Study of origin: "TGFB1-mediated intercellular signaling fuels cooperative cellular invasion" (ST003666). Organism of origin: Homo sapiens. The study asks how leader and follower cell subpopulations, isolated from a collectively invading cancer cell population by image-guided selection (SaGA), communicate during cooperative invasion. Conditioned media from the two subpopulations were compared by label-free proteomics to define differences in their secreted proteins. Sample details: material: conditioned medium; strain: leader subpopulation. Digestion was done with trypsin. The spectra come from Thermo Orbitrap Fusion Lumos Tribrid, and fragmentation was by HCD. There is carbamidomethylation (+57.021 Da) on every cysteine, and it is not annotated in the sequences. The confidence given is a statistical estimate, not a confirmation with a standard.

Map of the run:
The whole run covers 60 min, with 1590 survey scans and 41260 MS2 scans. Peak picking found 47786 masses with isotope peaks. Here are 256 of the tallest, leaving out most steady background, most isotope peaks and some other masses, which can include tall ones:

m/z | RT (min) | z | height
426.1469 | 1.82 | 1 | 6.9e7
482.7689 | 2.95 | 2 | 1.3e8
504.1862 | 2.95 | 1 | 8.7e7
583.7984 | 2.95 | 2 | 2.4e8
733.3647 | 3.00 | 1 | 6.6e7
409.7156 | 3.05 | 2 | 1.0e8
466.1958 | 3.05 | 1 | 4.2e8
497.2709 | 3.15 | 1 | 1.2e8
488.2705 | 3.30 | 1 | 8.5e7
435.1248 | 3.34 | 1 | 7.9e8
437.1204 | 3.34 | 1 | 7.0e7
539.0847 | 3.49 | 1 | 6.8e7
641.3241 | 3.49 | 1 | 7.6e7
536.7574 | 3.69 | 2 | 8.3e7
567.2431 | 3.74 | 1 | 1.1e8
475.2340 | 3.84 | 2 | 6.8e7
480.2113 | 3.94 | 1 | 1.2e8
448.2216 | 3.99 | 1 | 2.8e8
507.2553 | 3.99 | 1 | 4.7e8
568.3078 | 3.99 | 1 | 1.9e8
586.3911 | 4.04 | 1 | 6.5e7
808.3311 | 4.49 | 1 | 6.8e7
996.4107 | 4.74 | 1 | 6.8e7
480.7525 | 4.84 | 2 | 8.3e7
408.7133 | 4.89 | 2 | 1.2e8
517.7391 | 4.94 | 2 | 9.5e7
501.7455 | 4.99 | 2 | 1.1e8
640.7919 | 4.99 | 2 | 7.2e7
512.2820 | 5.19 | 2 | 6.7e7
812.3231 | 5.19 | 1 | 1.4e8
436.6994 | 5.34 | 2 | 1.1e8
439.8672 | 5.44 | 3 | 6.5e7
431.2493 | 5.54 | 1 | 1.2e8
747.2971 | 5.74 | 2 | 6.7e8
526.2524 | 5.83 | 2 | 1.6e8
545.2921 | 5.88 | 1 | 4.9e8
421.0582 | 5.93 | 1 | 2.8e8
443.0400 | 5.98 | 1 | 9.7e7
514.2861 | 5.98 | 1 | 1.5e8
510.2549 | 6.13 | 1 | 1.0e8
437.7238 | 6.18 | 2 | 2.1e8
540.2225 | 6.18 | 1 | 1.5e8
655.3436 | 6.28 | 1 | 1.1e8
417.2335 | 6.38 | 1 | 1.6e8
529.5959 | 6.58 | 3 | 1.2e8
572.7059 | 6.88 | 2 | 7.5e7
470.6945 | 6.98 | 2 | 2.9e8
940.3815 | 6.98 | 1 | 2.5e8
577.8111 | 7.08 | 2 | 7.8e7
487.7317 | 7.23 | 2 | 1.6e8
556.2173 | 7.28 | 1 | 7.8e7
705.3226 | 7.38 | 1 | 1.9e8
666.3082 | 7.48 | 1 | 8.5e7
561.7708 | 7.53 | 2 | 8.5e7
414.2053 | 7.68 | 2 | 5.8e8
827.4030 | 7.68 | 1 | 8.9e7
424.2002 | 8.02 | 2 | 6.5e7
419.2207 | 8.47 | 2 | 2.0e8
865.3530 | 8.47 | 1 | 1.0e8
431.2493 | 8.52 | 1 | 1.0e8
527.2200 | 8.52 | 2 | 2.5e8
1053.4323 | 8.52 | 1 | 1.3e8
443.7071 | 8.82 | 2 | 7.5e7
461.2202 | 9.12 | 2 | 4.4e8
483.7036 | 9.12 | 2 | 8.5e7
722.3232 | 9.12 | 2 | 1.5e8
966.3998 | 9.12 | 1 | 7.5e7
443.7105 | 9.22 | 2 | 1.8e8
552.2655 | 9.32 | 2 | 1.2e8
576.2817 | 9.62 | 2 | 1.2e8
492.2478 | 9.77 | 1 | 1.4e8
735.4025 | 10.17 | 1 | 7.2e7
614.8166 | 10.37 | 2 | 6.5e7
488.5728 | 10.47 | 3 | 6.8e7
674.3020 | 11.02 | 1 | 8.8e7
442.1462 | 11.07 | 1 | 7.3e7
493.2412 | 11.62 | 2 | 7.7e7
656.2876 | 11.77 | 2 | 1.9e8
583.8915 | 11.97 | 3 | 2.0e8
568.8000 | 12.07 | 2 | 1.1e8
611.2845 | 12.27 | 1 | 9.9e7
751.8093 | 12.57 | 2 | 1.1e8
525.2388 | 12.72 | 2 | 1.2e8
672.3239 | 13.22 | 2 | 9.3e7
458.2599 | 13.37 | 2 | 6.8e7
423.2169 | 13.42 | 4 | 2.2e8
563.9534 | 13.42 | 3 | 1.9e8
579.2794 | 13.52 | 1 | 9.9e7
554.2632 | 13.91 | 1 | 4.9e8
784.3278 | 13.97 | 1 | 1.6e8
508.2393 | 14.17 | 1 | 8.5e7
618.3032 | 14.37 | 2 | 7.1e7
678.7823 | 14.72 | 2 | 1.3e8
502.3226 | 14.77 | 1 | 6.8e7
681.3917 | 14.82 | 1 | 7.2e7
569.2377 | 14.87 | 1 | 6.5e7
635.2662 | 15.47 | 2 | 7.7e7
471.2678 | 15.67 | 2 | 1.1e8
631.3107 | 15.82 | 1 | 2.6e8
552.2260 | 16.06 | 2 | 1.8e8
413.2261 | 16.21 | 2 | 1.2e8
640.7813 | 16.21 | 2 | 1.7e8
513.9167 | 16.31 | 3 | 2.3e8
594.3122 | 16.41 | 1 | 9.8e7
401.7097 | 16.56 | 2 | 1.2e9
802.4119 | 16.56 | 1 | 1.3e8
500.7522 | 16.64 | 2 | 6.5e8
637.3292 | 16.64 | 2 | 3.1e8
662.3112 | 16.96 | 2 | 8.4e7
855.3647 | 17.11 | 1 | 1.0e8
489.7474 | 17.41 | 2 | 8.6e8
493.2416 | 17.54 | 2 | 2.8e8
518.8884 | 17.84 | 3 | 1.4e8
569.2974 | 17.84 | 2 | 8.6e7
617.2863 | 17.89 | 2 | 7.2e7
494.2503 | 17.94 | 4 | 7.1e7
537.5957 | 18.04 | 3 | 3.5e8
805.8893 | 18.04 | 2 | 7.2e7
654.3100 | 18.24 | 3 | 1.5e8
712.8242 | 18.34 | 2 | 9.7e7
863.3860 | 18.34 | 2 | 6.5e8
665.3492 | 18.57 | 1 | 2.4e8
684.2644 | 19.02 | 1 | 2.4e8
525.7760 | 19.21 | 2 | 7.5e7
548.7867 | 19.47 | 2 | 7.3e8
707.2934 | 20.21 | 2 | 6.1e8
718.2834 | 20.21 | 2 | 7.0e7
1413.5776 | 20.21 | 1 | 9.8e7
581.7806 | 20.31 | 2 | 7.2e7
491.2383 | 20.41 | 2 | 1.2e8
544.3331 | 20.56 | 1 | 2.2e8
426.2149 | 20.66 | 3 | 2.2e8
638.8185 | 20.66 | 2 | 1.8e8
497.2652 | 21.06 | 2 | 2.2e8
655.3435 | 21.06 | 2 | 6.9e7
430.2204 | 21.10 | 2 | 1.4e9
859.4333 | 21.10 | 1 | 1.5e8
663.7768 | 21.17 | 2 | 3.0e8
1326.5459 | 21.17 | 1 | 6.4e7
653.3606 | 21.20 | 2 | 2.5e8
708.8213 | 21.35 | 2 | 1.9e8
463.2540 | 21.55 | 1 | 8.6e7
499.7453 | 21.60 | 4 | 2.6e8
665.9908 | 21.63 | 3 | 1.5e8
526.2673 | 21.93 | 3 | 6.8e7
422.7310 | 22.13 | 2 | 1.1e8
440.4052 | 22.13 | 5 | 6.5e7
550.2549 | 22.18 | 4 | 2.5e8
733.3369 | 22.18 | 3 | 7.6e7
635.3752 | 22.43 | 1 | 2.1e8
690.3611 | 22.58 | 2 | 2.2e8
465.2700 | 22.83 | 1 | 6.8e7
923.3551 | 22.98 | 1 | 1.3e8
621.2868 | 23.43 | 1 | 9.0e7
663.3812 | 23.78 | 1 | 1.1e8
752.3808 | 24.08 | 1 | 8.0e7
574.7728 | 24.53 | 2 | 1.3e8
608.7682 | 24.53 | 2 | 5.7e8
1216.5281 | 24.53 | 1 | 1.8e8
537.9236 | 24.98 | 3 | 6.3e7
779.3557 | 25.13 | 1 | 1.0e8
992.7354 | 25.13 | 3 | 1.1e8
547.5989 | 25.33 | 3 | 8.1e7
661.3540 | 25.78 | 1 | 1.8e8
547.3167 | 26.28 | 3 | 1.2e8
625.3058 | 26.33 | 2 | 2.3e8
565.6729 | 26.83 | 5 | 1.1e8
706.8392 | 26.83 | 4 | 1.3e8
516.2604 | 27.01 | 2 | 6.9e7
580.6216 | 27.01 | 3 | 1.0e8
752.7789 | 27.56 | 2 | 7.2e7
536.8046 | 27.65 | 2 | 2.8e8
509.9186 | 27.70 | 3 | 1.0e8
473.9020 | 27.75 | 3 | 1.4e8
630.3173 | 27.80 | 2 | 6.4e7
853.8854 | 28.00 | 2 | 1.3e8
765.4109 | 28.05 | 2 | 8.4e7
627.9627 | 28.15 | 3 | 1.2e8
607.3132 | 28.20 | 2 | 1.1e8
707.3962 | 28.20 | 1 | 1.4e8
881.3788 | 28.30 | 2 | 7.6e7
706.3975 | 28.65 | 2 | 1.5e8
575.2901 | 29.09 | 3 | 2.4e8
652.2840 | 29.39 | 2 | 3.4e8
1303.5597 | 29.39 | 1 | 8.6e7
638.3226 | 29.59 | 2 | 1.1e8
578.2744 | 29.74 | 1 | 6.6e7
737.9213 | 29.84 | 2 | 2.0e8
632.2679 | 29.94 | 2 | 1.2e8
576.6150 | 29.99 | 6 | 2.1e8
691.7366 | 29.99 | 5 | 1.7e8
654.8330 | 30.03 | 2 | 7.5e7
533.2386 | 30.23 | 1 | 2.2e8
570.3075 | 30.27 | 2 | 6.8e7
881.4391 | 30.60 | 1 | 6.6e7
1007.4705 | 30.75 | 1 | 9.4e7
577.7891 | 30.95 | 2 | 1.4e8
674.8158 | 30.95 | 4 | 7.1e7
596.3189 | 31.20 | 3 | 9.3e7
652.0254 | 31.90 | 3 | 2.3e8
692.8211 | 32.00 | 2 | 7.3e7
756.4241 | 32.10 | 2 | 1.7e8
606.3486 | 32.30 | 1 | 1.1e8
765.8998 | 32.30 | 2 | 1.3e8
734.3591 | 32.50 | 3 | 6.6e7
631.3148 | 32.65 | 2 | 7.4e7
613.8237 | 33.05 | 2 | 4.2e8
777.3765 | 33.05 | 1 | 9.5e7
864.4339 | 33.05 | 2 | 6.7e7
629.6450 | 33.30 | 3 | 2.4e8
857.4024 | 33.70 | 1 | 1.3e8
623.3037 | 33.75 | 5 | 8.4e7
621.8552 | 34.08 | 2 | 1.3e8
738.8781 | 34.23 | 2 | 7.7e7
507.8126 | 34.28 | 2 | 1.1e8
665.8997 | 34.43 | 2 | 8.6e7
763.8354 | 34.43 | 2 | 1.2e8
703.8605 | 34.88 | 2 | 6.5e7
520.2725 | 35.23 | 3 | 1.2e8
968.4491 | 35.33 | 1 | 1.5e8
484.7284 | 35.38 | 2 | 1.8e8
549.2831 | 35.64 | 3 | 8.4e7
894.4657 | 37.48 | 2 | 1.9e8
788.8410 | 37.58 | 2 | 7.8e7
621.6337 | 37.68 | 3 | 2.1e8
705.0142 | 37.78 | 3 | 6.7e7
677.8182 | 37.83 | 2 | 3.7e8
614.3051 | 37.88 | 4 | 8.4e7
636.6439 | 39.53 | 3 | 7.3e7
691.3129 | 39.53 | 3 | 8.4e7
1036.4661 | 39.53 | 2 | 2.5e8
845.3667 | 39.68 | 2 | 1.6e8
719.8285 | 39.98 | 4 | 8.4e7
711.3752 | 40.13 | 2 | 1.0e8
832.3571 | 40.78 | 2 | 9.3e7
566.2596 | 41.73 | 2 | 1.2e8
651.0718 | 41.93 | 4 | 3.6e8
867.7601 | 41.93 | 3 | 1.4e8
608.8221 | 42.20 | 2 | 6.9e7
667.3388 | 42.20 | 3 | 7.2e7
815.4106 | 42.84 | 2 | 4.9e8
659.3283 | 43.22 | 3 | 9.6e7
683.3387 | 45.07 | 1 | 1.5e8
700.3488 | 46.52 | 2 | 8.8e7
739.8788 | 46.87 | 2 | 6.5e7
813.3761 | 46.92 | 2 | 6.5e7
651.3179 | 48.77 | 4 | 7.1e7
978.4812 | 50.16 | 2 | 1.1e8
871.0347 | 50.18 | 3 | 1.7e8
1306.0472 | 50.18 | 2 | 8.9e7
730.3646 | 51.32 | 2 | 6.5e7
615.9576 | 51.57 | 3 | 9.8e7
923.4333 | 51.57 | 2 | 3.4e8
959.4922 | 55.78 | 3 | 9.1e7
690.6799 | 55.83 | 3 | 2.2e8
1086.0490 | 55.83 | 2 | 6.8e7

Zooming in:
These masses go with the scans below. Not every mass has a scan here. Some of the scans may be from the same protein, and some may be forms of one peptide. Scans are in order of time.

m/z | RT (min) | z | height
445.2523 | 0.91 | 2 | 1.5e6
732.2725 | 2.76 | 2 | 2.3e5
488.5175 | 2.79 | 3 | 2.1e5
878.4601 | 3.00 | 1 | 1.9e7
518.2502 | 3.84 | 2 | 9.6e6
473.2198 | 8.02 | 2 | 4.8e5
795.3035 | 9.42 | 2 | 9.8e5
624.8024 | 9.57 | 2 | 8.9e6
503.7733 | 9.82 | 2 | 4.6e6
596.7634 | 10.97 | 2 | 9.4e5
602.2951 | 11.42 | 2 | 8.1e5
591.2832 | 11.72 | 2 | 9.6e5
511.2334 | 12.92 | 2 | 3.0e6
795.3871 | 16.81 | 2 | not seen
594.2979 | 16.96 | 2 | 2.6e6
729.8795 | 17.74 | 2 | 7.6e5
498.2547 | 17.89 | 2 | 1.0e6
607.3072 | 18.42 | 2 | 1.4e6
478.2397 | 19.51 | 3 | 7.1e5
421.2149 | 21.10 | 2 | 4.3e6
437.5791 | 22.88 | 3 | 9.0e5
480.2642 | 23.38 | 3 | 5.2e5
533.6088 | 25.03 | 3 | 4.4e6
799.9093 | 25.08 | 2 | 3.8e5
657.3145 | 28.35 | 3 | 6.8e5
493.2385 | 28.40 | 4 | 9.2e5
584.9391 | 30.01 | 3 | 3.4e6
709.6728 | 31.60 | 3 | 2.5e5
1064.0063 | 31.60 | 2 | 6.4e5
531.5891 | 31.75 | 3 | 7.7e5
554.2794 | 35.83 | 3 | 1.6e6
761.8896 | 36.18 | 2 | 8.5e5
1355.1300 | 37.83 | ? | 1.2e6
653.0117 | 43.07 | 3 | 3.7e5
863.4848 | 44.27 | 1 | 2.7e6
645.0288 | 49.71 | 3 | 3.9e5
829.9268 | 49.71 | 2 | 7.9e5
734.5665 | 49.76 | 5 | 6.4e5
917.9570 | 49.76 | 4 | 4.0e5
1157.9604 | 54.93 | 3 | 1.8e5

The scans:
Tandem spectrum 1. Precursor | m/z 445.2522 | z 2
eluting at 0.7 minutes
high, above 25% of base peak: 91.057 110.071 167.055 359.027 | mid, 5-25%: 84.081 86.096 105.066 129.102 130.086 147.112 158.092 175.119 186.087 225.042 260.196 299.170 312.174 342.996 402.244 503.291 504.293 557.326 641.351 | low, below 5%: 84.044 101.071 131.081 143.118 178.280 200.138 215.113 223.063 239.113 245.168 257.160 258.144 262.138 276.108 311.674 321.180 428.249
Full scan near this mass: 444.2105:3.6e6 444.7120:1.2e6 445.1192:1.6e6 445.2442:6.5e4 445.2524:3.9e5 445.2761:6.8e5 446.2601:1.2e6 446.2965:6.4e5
What each peak is: 147.11 is y1; 262.14 is y2; 428.25 is b4; 129.10 is y1-H2O; 130.09 is y1-NH3; 84.04 is imm. E-H2O; 84.08 is imm. K-NH3; 86.10 is imm. L/I
Plausible peptides:
  KLGELSDK | 55%
  SKDLLADK | 10%
Another sequence also explains some of the peaks.

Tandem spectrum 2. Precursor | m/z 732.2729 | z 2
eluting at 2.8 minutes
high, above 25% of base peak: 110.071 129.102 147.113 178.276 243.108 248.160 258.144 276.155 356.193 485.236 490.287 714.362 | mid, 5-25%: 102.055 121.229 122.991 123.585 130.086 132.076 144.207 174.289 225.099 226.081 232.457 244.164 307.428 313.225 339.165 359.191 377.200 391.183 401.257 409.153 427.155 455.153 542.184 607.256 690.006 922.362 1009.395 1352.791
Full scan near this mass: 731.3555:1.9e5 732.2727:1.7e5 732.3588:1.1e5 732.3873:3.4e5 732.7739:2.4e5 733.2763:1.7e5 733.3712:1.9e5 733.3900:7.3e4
What each peak is: 147.11 is y1; 276.16 is y2; 391.18 is y3; 607.26 is y5; 922.36 is y8; 1009.40 is y9; 455.15 is b4; 542.18 is b5; 129.10 is y1-H2O; 130.09 is y1-NH3; 258.14 is y2-H2O; 427.16 is a4; 102.06 is imm. E; 110.07 is imm. H
Plausible peptides:
  DDSHSAEDSEDEK | 99%

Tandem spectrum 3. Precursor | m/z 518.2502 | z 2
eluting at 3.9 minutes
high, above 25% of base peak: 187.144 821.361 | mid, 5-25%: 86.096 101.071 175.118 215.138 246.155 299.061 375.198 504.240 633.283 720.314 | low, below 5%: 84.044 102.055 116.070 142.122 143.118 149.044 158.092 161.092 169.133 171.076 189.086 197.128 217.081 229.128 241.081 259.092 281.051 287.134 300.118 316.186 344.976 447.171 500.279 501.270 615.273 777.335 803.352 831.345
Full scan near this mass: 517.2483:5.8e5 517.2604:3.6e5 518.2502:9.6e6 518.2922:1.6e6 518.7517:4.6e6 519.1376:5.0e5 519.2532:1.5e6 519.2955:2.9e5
What each peak is: 175.12 is y1; 246.16 is y2; 375.20 is y3; 504.24 is y4; 633.28 is y5; 720.31 is y6; 821.36 is y7; 215.14 is b2; 316.19 is b3; 158.09 is y1-NH3; 229.13 is y2-NH3; 615.27 is y5-H2O; 803.35 is y7-H2O; 197.13 is b2-H2O; 187.14 is a2; 161.09 is internal TS-CO; 171.08 is internal TS-H2O; 189.09 is internal TS; 217.08 is internal SE; 241.08 is internal EE-H2O; 259.09 is internal EE; 447.17 is internal TSEE; 84.04 is imm. E-H2O; 86.10 is imm. L/I; 102.06 is imm. E
Plausible peptides:
  TLTSEEEAR | 99%

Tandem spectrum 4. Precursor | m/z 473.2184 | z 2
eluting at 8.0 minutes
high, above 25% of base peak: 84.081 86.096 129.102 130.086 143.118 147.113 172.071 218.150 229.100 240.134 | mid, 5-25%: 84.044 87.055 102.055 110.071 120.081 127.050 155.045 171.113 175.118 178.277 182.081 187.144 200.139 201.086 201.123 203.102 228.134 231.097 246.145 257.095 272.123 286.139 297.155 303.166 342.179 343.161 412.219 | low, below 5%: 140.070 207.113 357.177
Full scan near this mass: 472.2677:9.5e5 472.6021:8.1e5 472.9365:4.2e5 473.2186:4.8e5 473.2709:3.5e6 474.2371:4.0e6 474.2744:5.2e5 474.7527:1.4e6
What each peak is: 175.12 is y1; 231.10 is b2; 203.10 is a2; 84.04 is imm. E-H2O; 102.06 is imm. E; 120.08 is imm. F
Plausible peptides:
  TETEFYR | 80%

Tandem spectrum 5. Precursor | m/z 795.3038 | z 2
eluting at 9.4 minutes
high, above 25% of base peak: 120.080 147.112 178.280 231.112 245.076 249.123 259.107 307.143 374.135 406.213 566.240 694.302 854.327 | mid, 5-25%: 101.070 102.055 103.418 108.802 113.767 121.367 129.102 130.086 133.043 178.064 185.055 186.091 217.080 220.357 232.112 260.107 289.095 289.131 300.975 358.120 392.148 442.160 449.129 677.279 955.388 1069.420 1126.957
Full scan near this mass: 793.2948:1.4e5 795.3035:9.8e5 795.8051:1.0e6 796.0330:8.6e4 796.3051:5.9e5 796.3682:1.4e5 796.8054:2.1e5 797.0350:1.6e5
What each peak is: 147.11 is y1; 307.14 is y2; 406.21 is y3; 566.24 is y4; 694.30 is y5; 854.33 is y6; 955.39 is y7; 1069.42 is y8; 392.15 is b3; 129.10 is y1-H2O; 130.09 is y1-NH3; 289.13 is y2-H2O; 677.28 is y5-NH3; 259.11 is b2-H2O; 374.14 is b3-H2O; 102.06 is a1; 249.12 is a2; 217.08 is internal DE-CO; 232.11 is internal CV-CO; 245.08 is internal DE; 260.11 is internal CV; 289.10 is internal CQ; 449.13 is internal CQC; 101.07 is imm. Q; 120.08 is imm. F; 133.04 is imm. C(cam)
Plausible peptides:
  EFDENTCQCVCK | 99%

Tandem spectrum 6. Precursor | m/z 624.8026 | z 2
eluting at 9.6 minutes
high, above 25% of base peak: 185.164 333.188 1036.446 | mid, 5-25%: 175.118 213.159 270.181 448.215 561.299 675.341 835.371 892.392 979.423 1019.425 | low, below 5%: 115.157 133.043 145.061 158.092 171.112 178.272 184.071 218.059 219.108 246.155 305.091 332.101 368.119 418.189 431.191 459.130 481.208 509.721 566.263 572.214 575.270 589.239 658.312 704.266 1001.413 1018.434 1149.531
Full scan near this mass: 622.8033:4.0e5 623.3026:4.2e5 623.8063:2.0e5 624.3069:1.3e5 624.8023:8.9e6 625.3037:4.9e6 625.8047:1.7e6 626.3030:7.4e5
What each peak is: 175.12 is y1; 246.16 is y2; 333.19 is y3; 448.22 is y4; 561.30 is y5; 675.34 is y6; 835.37 is y7; 418.19 is y7^2; 892.39 is y8; 979.42 is y9; 1036.45 is y10; 1149.53 is y11; 575.27 is y11^2; 213.16 is b2; 270.18 is b3; 158.09 is y1-NH3; 431.19 is y4-NH3; 658.31 is y6-NH3; 481.21 is y9-H2O^2; 1018.43 is y10-H2O; 1019.43 is y10-NH3; 509.72 is y10-H2O^2; 566.26 is y11-H2O^2; 185.16 is a2; 145.06 is internal GS; 171.11 is internal IG; 218.06 is internal GC; 305.09 is internal SGC; 332.10 is internal GCN; 133.04 is imm. C(cam)
Plausible peptides:
  VIGSGCNLDSAR | 99%

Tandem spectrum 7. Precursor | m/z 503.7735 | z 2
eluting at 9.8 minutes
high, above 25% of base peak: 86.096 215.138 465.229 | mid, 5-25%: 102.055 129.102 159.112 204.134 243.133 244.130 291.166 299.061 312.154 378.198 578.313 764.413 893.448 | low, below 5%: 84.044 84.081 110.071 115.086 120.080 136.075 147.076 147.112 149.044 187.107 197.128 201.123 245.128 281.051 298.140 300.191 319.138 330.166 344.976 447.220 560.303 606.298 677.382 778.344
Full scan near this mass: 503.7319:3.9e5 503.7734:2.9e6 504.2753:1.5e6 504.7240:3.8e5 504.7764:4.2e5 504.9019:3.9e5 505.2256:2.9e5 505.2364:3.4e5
What each peak is: 147.11 is y1; 204.13 is y2; 291.17 is y3; 378.20 is y4; 465.23 is y5; 578.31 is y6; 677.38 is y7; 764.41 is y8; 893.45 is y9; 243.13 is b2; 330.17 is b3; 129.10 is y1-H2O; 187.11 is y2-NH3; 447.22 is y5-H2O; 560.30 is y6-H2O; 312.15 is b3-H2O; 215.14 is a2; 201.12 is internal LS; 300.19 is internal SVL; 84.04 is imm. E-H2O; 84.08 is imm. K-NH3; 86.10 is imm. L/I; 102.06 is imm. E
Plausible peptides:
  IESVLSSSGK | 99%

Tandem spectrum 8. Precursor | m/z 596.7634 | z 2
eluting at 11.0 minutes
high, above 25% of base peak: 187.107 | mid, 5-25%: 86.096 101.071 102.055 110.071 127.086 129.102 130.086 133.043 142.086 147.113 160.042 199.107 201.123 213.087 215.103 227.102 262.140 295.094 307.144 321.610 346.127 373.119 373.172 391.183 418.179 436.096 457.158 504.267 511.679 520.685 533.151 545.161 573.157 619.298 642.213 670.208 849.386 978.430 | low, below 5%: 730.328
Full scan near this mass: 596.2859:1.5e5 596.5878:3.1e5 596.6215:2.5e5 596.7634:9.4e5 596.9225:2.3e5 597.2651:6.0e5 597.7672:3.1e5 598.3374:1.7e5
What each peak is: 147.11 is y1; 262.14 is y2; 391.18 is y3; 504.27 is y4; 619.30 is y5; 849.39 is y7; 978.43 is y8; 215.10 is b2; 129.10 is y1-H2O; 130.09 is y1-NH3; 373.17 is y3-H2O; 730.33 is y6-H2O; 187.11 is a2; 346.13 is internal TED; 86.10 is imm. L/I; 102.06 is imm. E
Plausible peptides:
  DVETEDLEDK | 99%

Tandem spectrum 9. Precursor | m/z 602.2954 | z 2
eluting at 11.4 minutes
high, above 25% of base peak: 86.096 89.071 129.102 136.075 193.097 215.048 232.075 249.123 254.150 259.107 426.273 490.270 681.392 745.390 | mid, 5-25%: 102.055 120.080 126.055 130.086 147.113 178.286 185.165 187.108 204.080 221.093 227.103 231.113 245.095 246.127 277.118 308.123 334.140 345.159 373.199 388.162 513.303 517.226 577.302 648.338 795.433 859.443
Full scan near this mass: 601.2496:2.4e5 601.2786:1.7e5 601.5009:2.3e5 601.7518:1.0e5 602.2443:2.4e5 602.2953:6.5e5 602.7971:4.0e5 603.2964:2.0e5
What each peak is: 147.11 is y1; 490.27 is y4; 577.30 is y5; 648.34 is y6; 745.39 is y7; 373.20 is y7^2; 232.08 is b2; 345.16 is b3; 129.10 is y1-H2O; 130.09 is y1-NH3; 426.27 is y4-CH4SO; 513.30 is y5-CH4SO; 681.39 is y7-CH4SO; 795.43 is y8-CH4SO; 204.08 is a2; 388.16 is internal CLN; 86.10 is imm. L/I
Plausible peptides:
  ACLNPASPM(+15.99)VK | 99%

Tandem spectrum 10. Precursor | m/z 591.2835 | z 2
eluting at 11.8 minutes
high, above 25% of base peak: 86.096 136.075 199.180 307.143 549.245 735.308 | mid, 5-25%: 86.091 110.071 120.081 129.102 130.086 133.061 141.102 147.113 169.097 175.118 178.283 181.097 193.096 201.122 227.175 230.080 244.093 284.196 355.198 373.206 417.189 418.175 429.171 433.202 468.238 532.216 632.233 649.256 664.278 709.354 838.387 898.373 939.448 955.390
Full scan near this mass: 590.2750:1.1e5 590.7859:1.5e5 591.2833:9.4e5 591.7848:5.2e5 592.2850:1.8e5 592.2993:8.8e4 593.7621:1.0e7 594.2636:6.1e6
What each peak is: 147.11 is y1; 307.14 is y2; 549.25 is y4; 664.28 is y5; 735.31 is y6; 898.37 is y7; 955.39 is y8; 227.18 is b2; 284.20 is b3; 129.10 is y1-H2O; 130.09 is y1-NH3; 417.19 is y3-H2O; 418.18 is y3-NH3; 532.22 is y4-NH3; 199.18 is a2; 429.17 is internal ADNQ; 86.10 is imm. L/I; 136.08 is imm. Y
Plausible peptides:
  LLGYADNQCK | 99%

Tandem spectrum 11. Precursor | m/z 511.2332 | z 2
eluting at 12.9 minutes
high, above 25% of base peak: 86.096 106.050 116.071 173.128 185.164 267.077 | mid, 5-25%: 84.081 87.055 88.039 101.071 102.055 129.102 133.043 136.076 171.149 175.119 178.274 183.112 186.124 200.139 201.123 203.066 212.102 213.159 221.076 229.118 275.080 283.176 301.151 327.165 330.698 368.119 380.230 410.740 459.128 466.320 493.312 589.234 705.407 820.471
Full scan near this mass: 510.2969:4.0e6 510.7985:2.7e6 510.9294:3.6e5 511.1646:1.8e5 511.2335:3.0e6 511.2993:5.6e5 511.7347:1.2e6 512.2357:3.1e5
Relative to scan 6, the neutral mass is about 227.14 Da lighter. Shared peaks include that scan's b2. Moved by the same mass: that scan's y3 to 106.05 (y1 here), y4 to 221.08 (y2 here).
What each peak is: 106.05 is y1; 221.08 is y2; 213.16 is b2; 88.04 is y1-H2O; 203.07 is y2-H2O; 185.16 is a2; 86.10 is imm. L/I; 87.06 is imm. N; 133.04 is imm. C(cam)
Plausible peptides:
  VIGSGCNLDS | 60%

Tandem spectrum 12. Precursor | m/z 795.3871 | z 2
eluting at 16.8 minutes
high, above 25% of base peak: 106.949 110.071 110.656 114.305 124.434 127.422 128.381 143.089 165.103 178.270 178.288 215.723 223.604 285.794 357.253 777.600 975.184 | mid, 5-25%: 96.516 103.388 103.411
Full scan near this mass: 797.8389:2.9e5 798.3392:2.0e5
What each peak is: nothing assigned
Plausible peptides: no reliable match

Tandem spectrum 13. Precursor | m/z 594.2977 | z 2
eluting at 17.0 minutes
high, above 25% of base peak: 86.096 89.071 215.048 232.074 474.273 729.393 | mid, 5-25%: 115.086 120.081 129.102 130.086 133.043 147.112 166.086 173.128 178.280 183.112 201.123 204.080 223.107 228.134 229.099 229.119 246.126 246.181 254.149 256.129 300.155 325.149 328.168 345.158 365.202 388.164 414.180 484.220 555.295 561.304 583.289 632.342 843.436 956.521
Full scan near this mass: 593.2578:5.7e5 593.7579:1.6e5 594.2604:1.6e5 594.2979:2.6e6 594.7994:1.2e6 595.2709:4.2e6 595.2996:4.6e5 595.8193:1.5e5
Against scan 9, the neutral mass is about 16.00 Da lighter. Recurring here: scan 9's b2, b3 and y1. Shifted by that mass, divided by the ion's charge: that scan's y4 to 474.27, y5 to 561.30, y6 to 632.34, y7 to 729.39, y7^2 to 365.20.
What each peak is: 147.11 is y1; 246.18 is y2; 474.27 is y4; 561.30 is y5; 632.34 is y6; 729.39 is y7; 365.20 is y7^2; 843.44 is y8; 956.52 is y9; 232.07 is b2; 345.16 is b3; 129.10 is y1-H2O; 130.09 is y1-NH3; 204.08 is a2; 228.13 is internal LN; 229.10 is internal PM; 256.13 is internal PAS; 328.17 is internal PMV; 388.16 is internal CLN; 484.22 is internal PASPM; 583.29 is internal PASPMV; 86.10 is imm. L/I; 133.04 is imm. C(cam)
Plausible peptides:
  ACLNPASPMVK | 99%

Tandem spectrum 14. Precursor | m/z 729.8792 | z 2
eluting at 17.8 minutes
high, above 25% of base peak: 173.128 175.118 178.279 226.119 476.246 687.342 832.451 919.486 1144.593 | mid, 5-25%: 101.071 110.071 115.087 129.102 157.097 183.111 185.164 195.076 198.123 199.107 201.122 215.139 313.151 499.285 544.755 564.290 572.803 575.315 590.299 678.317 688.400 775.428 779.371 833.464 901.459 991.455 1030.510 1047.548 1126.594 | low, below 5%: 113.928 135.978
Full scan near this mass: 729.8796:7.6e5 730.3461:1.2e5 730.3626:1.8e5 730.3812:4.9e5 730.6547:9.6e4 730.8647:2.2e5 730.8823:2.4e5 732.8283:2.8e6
What each peak is: 175.12 is y1; 476.25 is y4; 575.32 is y5; 688.40 is y6; 775.43 is y7; 832.45 is y8; 919.49 is y9; 1047.55 is y10; 1144.59 is y11; 572.80 is y11^2; 201.12 is b2; 901.46 is y9-H2O; 1030.51 is y10-NH3; 1126.59 is y11-H2O; 564.29 is y11-NH3^2; 183.11 is b2-H2O; 173.13 is a2; 198.12 is internal PQ-CO; 226.12 is internal PQ; 313.15 is internal PQS; 101.07 is imm. Q
Plausible peptides:
  SLNPQSGSLVTAER | 99%

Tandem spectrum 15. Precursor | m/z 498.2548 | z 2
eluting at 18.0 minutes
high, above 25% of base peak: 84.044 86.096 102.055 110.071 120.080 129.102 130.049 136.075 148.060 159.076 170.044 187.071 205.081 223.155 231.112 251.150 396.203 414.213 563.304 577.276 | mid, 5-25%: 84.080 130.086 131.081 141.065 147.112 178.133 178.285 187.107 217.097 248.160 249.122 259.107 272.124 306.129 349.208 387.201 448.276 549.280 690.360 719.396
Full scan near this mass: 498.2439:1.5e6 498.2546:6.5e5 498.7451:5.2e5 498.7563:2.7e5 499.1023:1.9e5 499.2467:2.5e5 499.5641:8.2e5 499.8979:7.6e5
What each peak is: 147.11 is y1; 248.16 is y2; 349.21 is y3; 448.28 is y4; 563.30 is y5; 719.40 is y7; 129.10 is y1-H2O; 130.09 is y1-NH3; 259.11 is b2-H2O; 102.06 is a1; 249.12 is a2; 84.04 is imm. E-H2O; 84.08 is imm. K-NH3; 120.08 is imm. F
Plausible peptides:
  EFGVDVTTK | 98%

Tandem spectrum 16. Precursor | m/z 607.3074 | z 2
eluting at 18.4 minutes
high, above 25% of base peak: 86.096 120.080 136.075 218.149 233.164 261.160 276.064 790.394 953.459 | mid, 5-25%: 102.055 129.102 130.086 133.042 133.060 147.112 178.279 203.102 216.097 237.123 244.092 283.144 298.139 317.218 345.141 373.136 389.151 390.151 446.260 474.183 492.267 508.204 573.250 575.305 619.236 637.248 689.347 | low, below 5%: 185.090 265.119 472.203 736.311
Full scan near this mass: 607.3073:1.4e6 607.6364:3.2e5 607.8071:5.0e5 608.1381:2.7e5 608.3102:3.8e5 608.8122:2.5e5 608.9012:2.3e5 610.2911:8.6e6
What each peak is: 147.11 is y1; 218.15 is y2; 317.22 is y3; 446.26 is y4; 575.31 is y5; 689.35 is y6; 790.39 is y7; 953.46 is y8; 261.16 is b2; 129.10 is y1-H2O; 130.09 is y1-NH3; 233.16 is a2; 216.10 is internal TN; 237.12 is internal YT-CO; 244.09 is internal NE; 265.12 is internal YT; 345.14 is internal TNE; 373.14 is internal NEE; 472.20 is internal NEEV; 474.18 is internal TNEE; 508.20 is internal YTNE; 86.10 is imm. L/I; 102.06 is imm. E; 120.08 is imm. F; 136.08 is imm. Y
Plausible peptides:
  LFYTNEEVAK | 99%

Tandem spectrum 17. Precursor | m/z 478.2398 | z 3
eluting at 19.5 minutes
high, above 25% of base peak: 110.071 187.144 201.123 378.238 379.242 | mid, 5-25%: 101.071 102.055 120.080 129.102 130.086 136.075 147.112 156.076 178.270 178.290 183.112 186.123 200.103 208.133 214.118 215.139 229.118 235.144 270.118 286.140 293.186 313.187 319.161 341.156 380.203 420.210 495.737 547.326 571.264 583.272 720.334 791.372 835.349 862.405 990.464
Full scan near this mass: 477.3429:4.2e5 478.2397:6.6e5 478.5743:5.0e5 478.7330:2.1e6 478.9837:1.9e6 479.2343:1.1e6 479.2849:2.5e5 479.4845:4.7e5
What each peak is: 147.11 is y1; 319.16 is y3; 420.21 is y4; 583.27 is y5; 720.33 is y6; 791.37 is y7; 862.41 is y8; 990.46 is y10; 495.74 is y10^2; 215.14 is b2; 129.10 is y1-H2O; 130.09 is y1-NH3; 187.14 is a2; 200.10 is internal GAA; 201.12 is internal ID-CO; 214.12 is internal AAA; 229.12 is internal ID; 286.14 is internal DLG; 313.19 is internal LGAA; 110.07 is imm. H; 136.08 is imm. Y
Plausible peptides:
  TIDLGAAAHYTGDK | 99%

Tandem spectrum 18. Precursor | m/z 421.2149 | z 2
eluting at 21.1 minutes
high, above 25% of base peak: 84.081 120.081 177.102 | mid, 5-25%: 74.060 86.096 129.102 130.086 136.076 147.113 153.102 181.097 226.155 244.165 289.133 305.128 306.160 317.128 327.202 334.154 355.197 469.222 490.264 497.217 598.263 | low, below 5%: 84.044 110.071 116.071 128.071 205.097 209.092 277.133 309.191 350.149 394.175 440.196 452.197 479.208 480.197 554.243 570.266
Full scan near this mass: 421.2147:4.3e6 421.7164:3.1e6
What each peak is: 306.16 is y2; 469.22 is y3; 570.27 is y4; 289.13 is y2-NH3; 452.20 is y3-NH3; 355.20 is b4-H2O; 244.17 is a3; 74.06 is imm. T; 86.10 is imm. L/I; 136.08 is imm. Y
Plausible peptides:
  SLATYMR | 90%

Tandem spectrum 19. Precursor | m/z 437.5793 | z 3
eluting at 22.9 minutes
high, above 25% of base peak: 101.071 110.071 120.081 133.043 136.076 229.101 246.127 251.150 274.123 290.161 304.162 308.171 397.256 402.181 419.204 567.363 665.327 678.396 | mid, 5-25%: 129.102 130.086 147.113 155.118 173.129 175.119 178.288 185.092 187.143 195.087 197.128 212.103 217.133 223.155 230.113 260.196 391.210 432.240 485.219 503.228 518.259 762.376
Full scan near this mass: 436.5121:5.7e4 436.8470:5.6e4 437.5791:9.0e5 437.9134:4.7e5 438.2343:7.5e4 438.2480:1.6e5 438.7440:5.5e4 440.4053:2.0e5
What each peak is: 147.11 is y1; 260.20 is y2; 397.26 is y3; 567.36 is y5; 274.12 is b2; 402.18 is b3; 503.23 is b4; 129.10 is y1-H2O; 130.09 is y1-NH3; 678.40 is y6-NH3; 485.22 is b4-H2O; 133.04 is a1; 246.13 is a2; 212.10 is internal QT-H2O; 223.16 is internal IH-CO; 230.11 is internal QT; 251.15 is internal IH; 308.17 is internal GIH; 101.07 is imm. Q; 110.07 is imm. H
Plausible peptides:
  CLQTLQGIHLK | 99%

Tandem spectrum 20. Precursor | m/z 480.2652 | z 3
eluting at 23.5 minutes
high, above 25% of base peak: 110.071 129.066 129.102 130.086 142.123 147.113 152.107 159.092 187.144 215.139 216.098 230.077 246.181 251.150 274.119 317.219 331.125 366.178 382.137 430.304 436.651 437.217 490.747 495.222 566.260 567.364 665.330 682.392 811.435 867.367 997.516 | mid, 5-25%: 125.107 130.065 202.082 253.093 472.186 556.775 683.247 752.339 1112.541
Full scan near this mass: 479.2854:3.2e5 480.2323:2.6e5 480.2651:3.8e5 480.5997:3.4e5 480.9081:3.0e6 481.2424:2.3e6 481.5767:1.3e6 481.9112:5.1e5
What each peak is: 147.11 is y1; 567.36 is y5; 129.10 is y1-H2O; 130.09 is y1-NH3; 110.07 is imm. H
Plausible peptides:
  QCLQTLQGIHLK | 60%

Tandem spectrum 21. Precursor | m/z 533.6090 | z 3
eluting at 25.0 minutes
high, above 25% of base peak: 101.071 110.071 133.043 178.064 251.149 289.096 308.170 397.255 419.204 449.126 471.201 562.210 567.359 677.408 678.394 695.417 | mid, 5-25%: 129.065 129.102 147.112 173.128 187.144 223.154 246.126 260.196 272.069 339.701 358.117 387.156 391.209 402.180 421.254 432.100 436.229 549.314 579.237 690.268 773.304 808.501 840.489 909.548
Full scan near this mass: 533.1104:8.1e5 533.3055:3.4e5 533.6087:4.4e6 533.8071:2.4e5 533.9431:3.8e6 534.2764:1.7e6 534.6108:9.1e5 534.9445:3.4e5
Compared with scan 19, this peptide measures about 288.09 Da heavier. The peaks in common include scan 19's y1, y2, y3 and y5. Shifted by that mass: that scan's b2 to 562.21 (b4 here), b3 to 690.27 (b5 here).
What each peak is: 147.11 is y1; 260.20 is y2; 397.26 is y3; 567.36 is y5; 695.42 is y6; 808.50 is y7; 909.55 is y8; 289.10 is b2; 449.13 is b3; 562.21 is b4; 690.27 is b5; 129.10 is y1-H2O; 678.39 is y6-NH3; 339.70 is y6-NH3^2; 272.07 is b2-NH3; 432.10 is b3-NH3; 773.30 is b6-H2O; 133.04 is a1; 223.15 is internal IH-CO; 251.15 is internal IH; 308.17 is internal GIH; 402.18 is internal QCL; 421.25 is internal GIHL; 436.23 is internal QGIH; 101.07 is imm. Q; 110.07 is imm. H
Plausible peptides:
  CQCLQTLQGIHLK | 99%

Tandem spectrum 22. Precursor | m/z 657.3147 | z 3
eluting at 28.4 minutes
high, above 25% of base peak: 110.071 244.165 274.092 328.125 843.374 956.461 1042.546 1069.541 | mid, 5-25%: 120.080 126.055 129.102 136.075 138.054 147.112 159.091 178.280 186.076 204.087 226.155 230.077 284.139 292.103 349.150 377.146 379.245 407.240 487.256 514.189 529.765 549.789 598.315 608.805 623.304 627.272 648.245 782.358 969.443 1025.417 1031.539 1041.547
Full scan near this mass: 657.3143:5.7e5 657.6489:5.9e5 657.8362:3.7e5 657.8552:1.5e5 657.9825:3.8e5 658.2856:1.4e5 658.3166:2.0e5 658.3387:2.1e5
What each peak is: 328.13 is y3; 514.19 is y5; 627.27 is y6; 969.44 is y9; 782.36 is y14^2; 407.24 is b4; 529.77 is b10^2; 379.25 is a4; 110.07 is imm. H; 159.09 is imm. W
Plausible peptides:
  LGVHPLSCHGWVLGEHGD | 90%

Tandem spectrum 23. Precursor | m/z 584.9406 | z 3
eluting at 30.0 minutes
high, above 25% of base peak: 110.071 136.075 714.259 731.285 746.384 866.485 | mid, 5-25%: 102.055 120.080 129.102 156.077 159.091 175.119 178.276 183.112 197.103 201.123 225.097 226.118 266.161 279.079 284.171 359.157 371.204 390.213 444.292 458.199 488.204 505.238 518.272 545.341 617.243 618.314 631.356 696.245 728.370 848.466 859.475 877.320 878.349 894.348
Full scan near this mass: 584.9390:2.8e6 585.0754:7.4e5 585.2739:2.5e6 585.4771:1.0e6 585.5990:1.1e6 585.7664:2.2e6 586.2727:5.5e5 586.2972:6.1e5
What each peak is: 284.17 is y2; 371.20 is y3; 518.27 is y4; 631.36 is y5; 746.38 is y6; 859.48 is y7; 359.16 is b3; 488.20 is b4; 617.24 is b5; 731.29 is b6; 894.35 is b7; 129.10 is y1-H2O; 266.16 is y2-H2O; 728.37 is y6-H2O; 226.12 is b2-H2O; 714.26 is b6-NH3; 877.32 is b7-NH3; 197.10 is internal SH-CO; 225.10 is internal SH; 102.06 is imm. E; 110.07 is imm. H; 120.08 is imm. F; 136.08 is imm. Y
Plausible peptides:
  KDDEENYLDLFSHK | 99%

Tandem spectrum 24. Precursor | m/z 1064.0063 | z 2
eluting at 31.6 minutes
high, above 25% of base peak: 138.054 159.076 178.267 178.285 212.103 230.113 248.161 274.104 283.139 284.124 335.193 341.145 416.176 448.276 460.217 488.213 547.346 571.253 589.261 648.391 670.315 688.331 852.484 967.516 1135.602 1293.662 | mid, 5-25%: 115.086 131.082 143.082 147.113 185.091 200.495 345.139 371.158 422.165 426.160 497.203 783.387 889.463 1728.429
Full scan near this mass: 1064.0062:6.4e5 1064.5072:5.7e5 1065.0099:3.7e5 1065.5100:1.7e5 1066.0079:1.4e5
What each peak is: 147.11 is y1; 248.16 is y2; 335.19 is y3; 448.28 is y4; 547.35 is y5; 648.39 is y6; 852.48 is y8; 967.52 is y9; 1135.60 is y11; 1293.66 is y13; 143.08 is b2; 230.11 is b3; 416.18 is b5; 212.10 is b3-H2O; 283.14 is b4-H2O; 115.09 is a2; 131.08 is internal AS-CO; 159.08 is internal AS; 274.10 is internal SAD; 284.12 is internal PAD; 341.15 is internal PADG; 345.14 is internal ASAD; 488.21 is internal PADGF; 589.26 is internal PADGFT
Plausible peptides:
  AASADSTTEGTPADGFTVLSTK | 99%

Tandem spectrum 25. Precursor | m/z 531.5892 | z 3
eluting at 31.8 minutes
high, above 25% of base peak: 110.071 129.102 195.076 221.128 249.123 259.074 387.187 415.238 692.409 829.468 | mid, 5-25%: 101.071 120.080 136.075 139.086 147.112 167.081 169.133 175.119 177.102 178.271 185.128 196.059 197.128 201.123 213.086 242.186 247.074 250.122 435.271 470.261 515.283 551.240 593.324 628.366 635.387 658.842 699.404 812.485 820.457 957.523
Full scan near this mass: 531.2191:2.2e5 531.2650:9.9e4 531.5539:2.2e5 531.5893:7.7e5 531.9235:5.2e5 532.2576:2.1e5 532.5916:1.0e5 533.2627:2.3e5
What each peak is: 175.12 is y1; 435.27 is y3; 635.39 is y5; 692.41 is y6; 829.47 is y7; 415.24 is y7^2; 957.52 is y8; 593.32 is y10^2; 658.84 is y11^2; 470.26 is y8-H2O^2; 213.09 is b2-CH4SO; 259.07 is b2-H2O; 101.07 is imm. Q; 110.07 is imm. H; 120.08 is imm. F
Plausible peptides:
  EM(+15.99)MDLQHGSLFLR | 98%

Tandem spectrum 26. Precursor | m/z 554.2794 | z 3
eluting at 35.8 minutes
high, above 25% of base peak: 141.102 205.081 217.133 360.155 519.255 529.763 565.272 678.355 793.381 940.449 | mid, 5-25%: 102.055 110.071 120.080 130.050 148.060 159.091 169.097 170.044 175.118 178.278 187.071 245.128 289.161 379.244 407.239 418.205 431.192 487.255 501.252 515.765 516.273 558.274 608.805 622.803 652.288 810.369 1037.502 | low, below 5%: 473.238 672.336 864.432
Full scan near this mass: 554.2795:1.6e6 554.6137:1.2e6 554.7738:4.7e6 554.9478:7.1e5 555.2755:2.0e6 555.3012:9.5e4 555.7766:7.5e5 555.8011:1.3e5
Against scan 22, this peptide measures about 309.11 Da lighter. Shared peaks include scan 22's b4 and b10^2. Shifted by that mass: that scan's y5 to 205.08 (y2 here).
What each peak is: 148.06 is y1; 205.08 is y2; 407.24 is b4; 864.43 is b8; 501.25 is b9^2; 529.76 is b10^2; 622.80 is b11^2; 672.34 is b12^2; 130.05 is y1-H2O; 187.07 is y2-H2O; 379.24 is a4; 652.29 is internal PLSCHG; 102.06 is imm. E; 110.07 is imm. H; 159.09 is imm. W
Plausible peptides:
  LGVHPLSCHGWVLGE | 99%

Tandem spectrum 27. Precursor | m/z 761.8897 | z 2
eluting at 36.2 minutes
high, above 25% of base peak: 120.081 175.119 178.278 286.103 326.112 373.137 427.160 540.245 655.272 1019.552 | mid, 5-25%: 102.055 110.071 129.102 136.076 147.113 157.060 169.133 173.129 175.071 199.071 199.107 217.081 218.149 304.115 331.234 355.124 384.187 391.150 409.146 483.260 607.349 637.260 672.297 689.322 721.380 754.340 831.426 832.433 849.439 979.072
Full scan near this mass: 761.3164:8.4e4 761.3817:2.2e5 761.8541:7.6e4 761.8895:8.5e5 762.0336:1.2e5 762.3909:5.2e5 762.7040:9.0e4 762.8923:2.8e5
What each peak is: 147.11 is y1; 218.15 is y2; 331.23 is y3; 607.35 is y5; 721.38 is y6; 849.44 is y7; 1019.55 is y9; 175.07 is b2; 304.12 is b3; 391.15 is b4; 129.10 is y1-H2O; 831.43 is y7-H2O; 832.43 is y7-NH3; 157.06 is b2-H2O; 286.10 is b3-H2O; 373.14 is b4-H2O; 102.06 is imm. E; 120.08 is imm. F
Plausible peptides:
  SSESIGLQNFEIAK | 99%

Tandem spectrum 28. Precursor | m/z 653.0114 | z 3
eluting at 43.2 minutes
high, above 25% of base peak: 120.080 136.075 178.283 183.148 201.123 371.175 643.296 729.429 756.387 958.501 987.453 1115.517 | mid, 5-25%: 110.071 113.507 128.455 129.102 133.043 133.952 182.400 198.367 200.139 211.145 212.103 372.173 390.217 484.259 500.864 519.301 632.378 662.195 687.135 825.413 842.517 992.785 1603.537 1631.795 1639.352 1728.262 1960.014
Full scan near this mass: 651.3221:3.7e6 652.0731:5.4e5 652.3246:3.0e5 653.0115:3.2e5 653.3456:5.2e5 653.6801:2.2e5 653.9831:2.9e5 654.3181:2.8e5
What each peak is: 519.30 is y4; 632.38 is y5; 729.43 is y6; 842.52 is y7; 643.30 is b5; 756.39 is b6; 987.45 is b8; 1115.52 is b9; 129.10 is y1-H2O; 201.12 is a2; 371.18 is internal PLC; 372.17 is internal EEL; 484.26 is internal IPLC; 133.04 is imm. C(cam)
Plausible peptides:
  IDREELCAQIPLCLVK | 90%

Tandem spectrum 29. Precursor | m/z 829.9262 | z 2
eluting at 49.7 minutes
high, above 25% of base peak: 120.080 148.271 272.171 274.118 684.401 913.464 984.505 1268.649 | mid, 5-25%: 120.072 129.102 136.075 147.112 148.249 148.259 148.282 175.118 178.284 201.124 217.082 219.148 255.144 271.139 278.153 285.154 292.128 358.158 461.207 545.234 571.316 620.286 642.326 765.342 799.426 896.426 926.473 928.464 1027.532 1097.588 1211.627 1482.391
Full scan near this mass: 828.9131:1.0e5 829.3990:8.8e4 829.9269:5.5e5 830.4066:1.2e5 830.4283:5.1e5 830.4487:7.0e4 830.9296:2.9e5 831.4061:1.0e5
What each peak is: 175.12 is y1; 272.17 is y2; 571.32 is y5; 684.40 is y6; 799.43 is y7; 913.46 is y8; 984.51 is y9; 1097.59 is y10; 1211.63 is y11; 1268.65 is y12; 292.13 is b3; 255.14 is y2-NH3; 274.12 is b3-H2O; 545.23 is b6-NH3; 271.14 is internal VGN; 285.15 is internal GNI; 120.08 is imm. F
Plausible peptides:
  GSFVGNIANDLGLEPR | 99%

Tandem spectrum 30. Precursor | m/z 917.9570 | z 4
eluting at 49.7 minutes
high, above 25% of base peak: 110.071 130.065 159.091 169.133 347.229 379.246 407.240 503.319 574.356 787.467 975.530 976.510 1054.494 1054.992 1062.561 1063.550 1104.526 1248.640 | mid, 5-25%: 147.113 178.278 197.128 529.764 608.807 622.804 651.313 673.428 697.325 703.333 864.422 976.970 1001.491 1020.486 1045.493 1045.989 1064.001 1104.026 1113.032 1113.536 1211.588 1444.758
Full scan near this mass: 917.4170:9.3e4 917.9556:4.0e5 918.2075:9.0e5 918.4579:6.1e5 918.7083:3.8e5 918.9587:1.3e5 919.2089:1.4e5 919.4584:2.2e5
Against scan 26, this peptide measures about 2007.98 Da heavier. Shared peaks include scan 26's b4, b10^2 and b11^2.
What each peak is: 147.11 is y1; 347.23 is y3; 503.32 is y5; 574.36 is y6; 673.43 is y7; 787.47 is y8; 975.53 is y10; 1062.56 is y11; 1248.64 is y12; 1444.76 is y14; 407.24 is b4; 1001.49 is b9; 529.76 is b10^2; 622.80 is b11^2; 651.31 is b18^3; 1113.03 is b21^2; 1054.49 is b20-H2O^2; 1104.03 is b21-H2O^2; 379.25 is a4; 169.13 is internal VP-CO; 197.13 is internal VP; 110.07 is imm. H; 159.09 is imm. W; 1054.99 is b20-H2O^2 iso1; 1104.53 is b21-H2O^2 iso1; 1113.54 is b21^2 iso1
Plausible peptides:
  LGVHPLSCHGWVLGEHGDSSVPVWSGMNVAGVSLK | 90%

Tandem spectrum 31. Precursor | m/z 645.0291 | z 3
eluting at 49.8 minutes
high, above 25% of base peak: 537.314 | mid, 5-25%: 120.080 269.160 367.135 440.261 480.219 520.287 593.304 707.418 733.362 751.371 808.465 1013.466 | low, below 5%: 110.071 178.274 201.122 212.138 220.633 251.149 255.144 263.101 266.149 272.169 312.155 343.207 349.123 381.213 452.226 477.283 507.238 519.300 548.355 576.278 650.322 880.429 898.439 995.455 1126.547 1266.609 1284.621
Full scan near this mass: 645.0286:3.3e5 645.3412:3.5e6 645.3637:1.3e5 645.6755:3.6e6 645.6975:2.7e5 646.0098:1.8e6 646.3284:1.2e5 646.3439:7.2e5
What each peak is: nothing assigned
Plausible peptides: unassigned
Part of the spectrum fits: DNHLLGTFDLTGIPPAPR [z=3] - 272.17 is y2; 343.21 is y3; 367.14 is b3; 440.26 is y4; 480.22 is b4; 537.31 is y5; 593.30 is b5; 650.32 is b6; 707.42 is y7; 751.37 is b7; 808.47 is y8; 898.44 is b8; 1013.47 is b9; 1126.55 is b10; 1284.62 is b12

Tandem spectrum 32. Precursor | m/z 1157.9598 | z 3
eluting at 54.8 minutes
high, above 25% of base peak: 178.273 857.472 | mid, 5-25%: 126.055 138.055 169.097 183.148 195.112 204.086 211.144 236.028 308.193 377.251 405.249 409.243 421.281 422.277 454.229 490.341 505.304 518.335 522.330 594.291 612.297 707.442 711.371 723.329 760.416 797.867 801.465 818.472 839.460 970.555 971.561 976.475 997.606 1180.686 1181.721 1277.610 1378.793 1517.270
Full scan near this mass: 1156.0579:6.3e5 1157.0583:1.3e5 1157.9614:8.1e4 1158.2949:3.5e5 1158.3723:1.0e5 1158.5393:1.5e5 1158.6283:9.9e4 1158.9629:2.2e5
What each peak is: 505.30 is y5; 760.42 is y8; 857.47 is y9; 970.56 is y10; 1180.69 is y12; 1378.79 is y14; 818.47 is b8; 839.46 is y9-H2O; 308.19 is internal PPL; 405.25 is internal PPPL; 409.24 is internal PTPL; 421.28 is internal PPLL; 454.23 is internal PPSAT; 518.34 is internal PPPLL; 522.33 is internal PTPLL; 971.56 is y10 iso1
Plausible peptides:
  ATQPPPLLPPSATGPDATVGGPAPTPLLPPSATASVK | 60%

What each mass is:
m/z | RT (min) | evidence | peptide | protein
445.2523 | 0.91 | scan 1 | KLGELSDK (uncertain) | CLINT1, if the peptide is right
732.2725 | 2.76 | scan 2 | DDSHSAEDSEDEK | NUCKS1
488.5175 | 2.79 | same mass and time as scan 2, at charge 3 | DDSHSAEDSEDEK | NUCKS1
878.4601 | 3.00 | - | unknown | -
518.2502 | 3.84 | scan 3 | TLTSEEEAR | LDHA
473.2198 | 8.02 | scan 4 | TETEFYR (uncertain) | MANBA, if the peptide is right
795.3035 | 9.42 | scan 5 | EFDENTCQCVCK | VEGFC
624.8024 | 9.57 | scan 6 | VIGSGCNLDSAR | LDHA (or a close relative)
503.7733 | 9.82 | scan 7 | IESVLSSSGK | GM2A
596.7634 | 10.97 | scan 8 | DVETEDLEDK | RIGI
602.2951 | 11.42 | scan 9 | ACLNPASPM(+15.99)VK | CXCL2
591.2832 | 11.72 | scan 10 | LLGYADNQCK | GLOD4
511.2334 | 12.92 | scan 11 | VIGSGCNLDS (uncertain) | LDHA (or a close relative), if the peptide is right
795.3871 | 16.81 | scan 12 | unknown | -
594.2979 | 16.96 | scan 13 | ACLNPASPMVK | CXCL2
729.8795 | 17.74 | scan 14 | SLNPQSGSLVTAER | PCDHGA3
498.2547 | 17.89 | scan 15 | EFGVDVTTK | PAICS
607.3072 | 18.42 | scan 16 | LFYTNEEVAK | MATR3
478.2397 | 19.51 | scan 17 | TIDLGAAAHYTGDK | CLINT1
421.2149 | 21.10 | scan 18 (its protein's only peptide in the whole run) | SLATYMR | GINS1 (rests on one peptide)
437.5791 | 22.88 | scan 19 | CLQTLQGIHLK | CXCL2 (or a close relative)
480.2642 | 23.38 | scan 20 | QCLQTLQGIHLK (uncertain) | CXCL2 (or a close relative), if the peptide is right
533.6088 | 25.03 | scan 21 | CQCLQTLQGIHLK | CXCL2 (or a close relative)
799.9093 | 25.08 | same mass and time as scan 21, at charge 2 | CQCLQTLQGIHLK | CXCL2 (or a close relative)
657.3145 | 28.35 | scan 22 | LGVHPLSCHGWVLGEHGD | LDHA
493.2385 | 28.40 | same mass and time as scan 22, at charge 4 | LGVHPLSCHGWVLGEHGD | LDHA
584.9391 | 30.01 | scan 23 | KDDEENYLDLFSHK | KHDRBS1
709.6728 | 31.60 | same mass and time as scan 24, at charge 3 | AASADSTTEGTPADGFTVLSTK | MACROH2A1
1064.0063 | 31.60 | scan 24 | AASADSTTEGTPADGFTVLSTK | MACROH2A1
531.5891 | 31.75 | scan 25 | EM(+15.99)MDLQHGSLFLR | LDHA
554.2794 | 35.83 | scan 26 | LGVHPLSCHGWVLGE | LDHA
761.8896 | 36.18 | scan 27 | SSESIGLQNFEIAK | COL6A1
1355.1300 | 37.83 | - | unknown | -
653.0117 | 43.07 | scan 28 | IDREELCAQIPLCLVK | PCDHGA3
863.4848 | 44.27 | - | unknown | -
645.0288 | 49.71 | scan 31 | unknown | -
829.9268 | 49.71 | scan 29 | GSFVGNIANDLGLEPR | PCDHGA3
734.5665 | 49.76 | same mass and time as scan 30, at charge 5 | LGVHPLSCHGWVLGEHGDSSVPVWSGMNVAGVSLK | LDHA
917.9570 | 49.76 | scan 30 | LGVHPLSCHGWVLGEHGDSSVPVWSGMNVAGVSLK | LDHA
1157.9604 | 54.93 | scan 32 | ATQPPPLLPPSATGPDATVGGPAPTPLLPPSATASVK (uncertain) | KHDRBS1, if the peptide is right

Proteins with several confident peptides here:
- Scans 3, 6, 22, 25, 26 and 30: 6 peptides of L-lactate dehydrogenase A chain (LDHA, P00338). These scans cover residues 61-73, 158-169, 178-212 and 307-315 of its 332 residues. 1 of the peptides could also come from a close relative. Scan 11 may belong here too.
- Scans 9, 13, 19 and 21: 3 peptides of C-X-C motif chemokine 2 (CXCL2, P19875). These scans cover residues 43-55 and 84-94 of its 107 residues. 2 of the peptides could also come from a close relative. Scan 20 may belong here too.
- Scans 14, 28 and 29: 3 peptides of Protocadherin gamma-A3 (PCDHGA3, Q9Y5H0). These scans cover residues 42-57 and 76-105 of its 932 residues.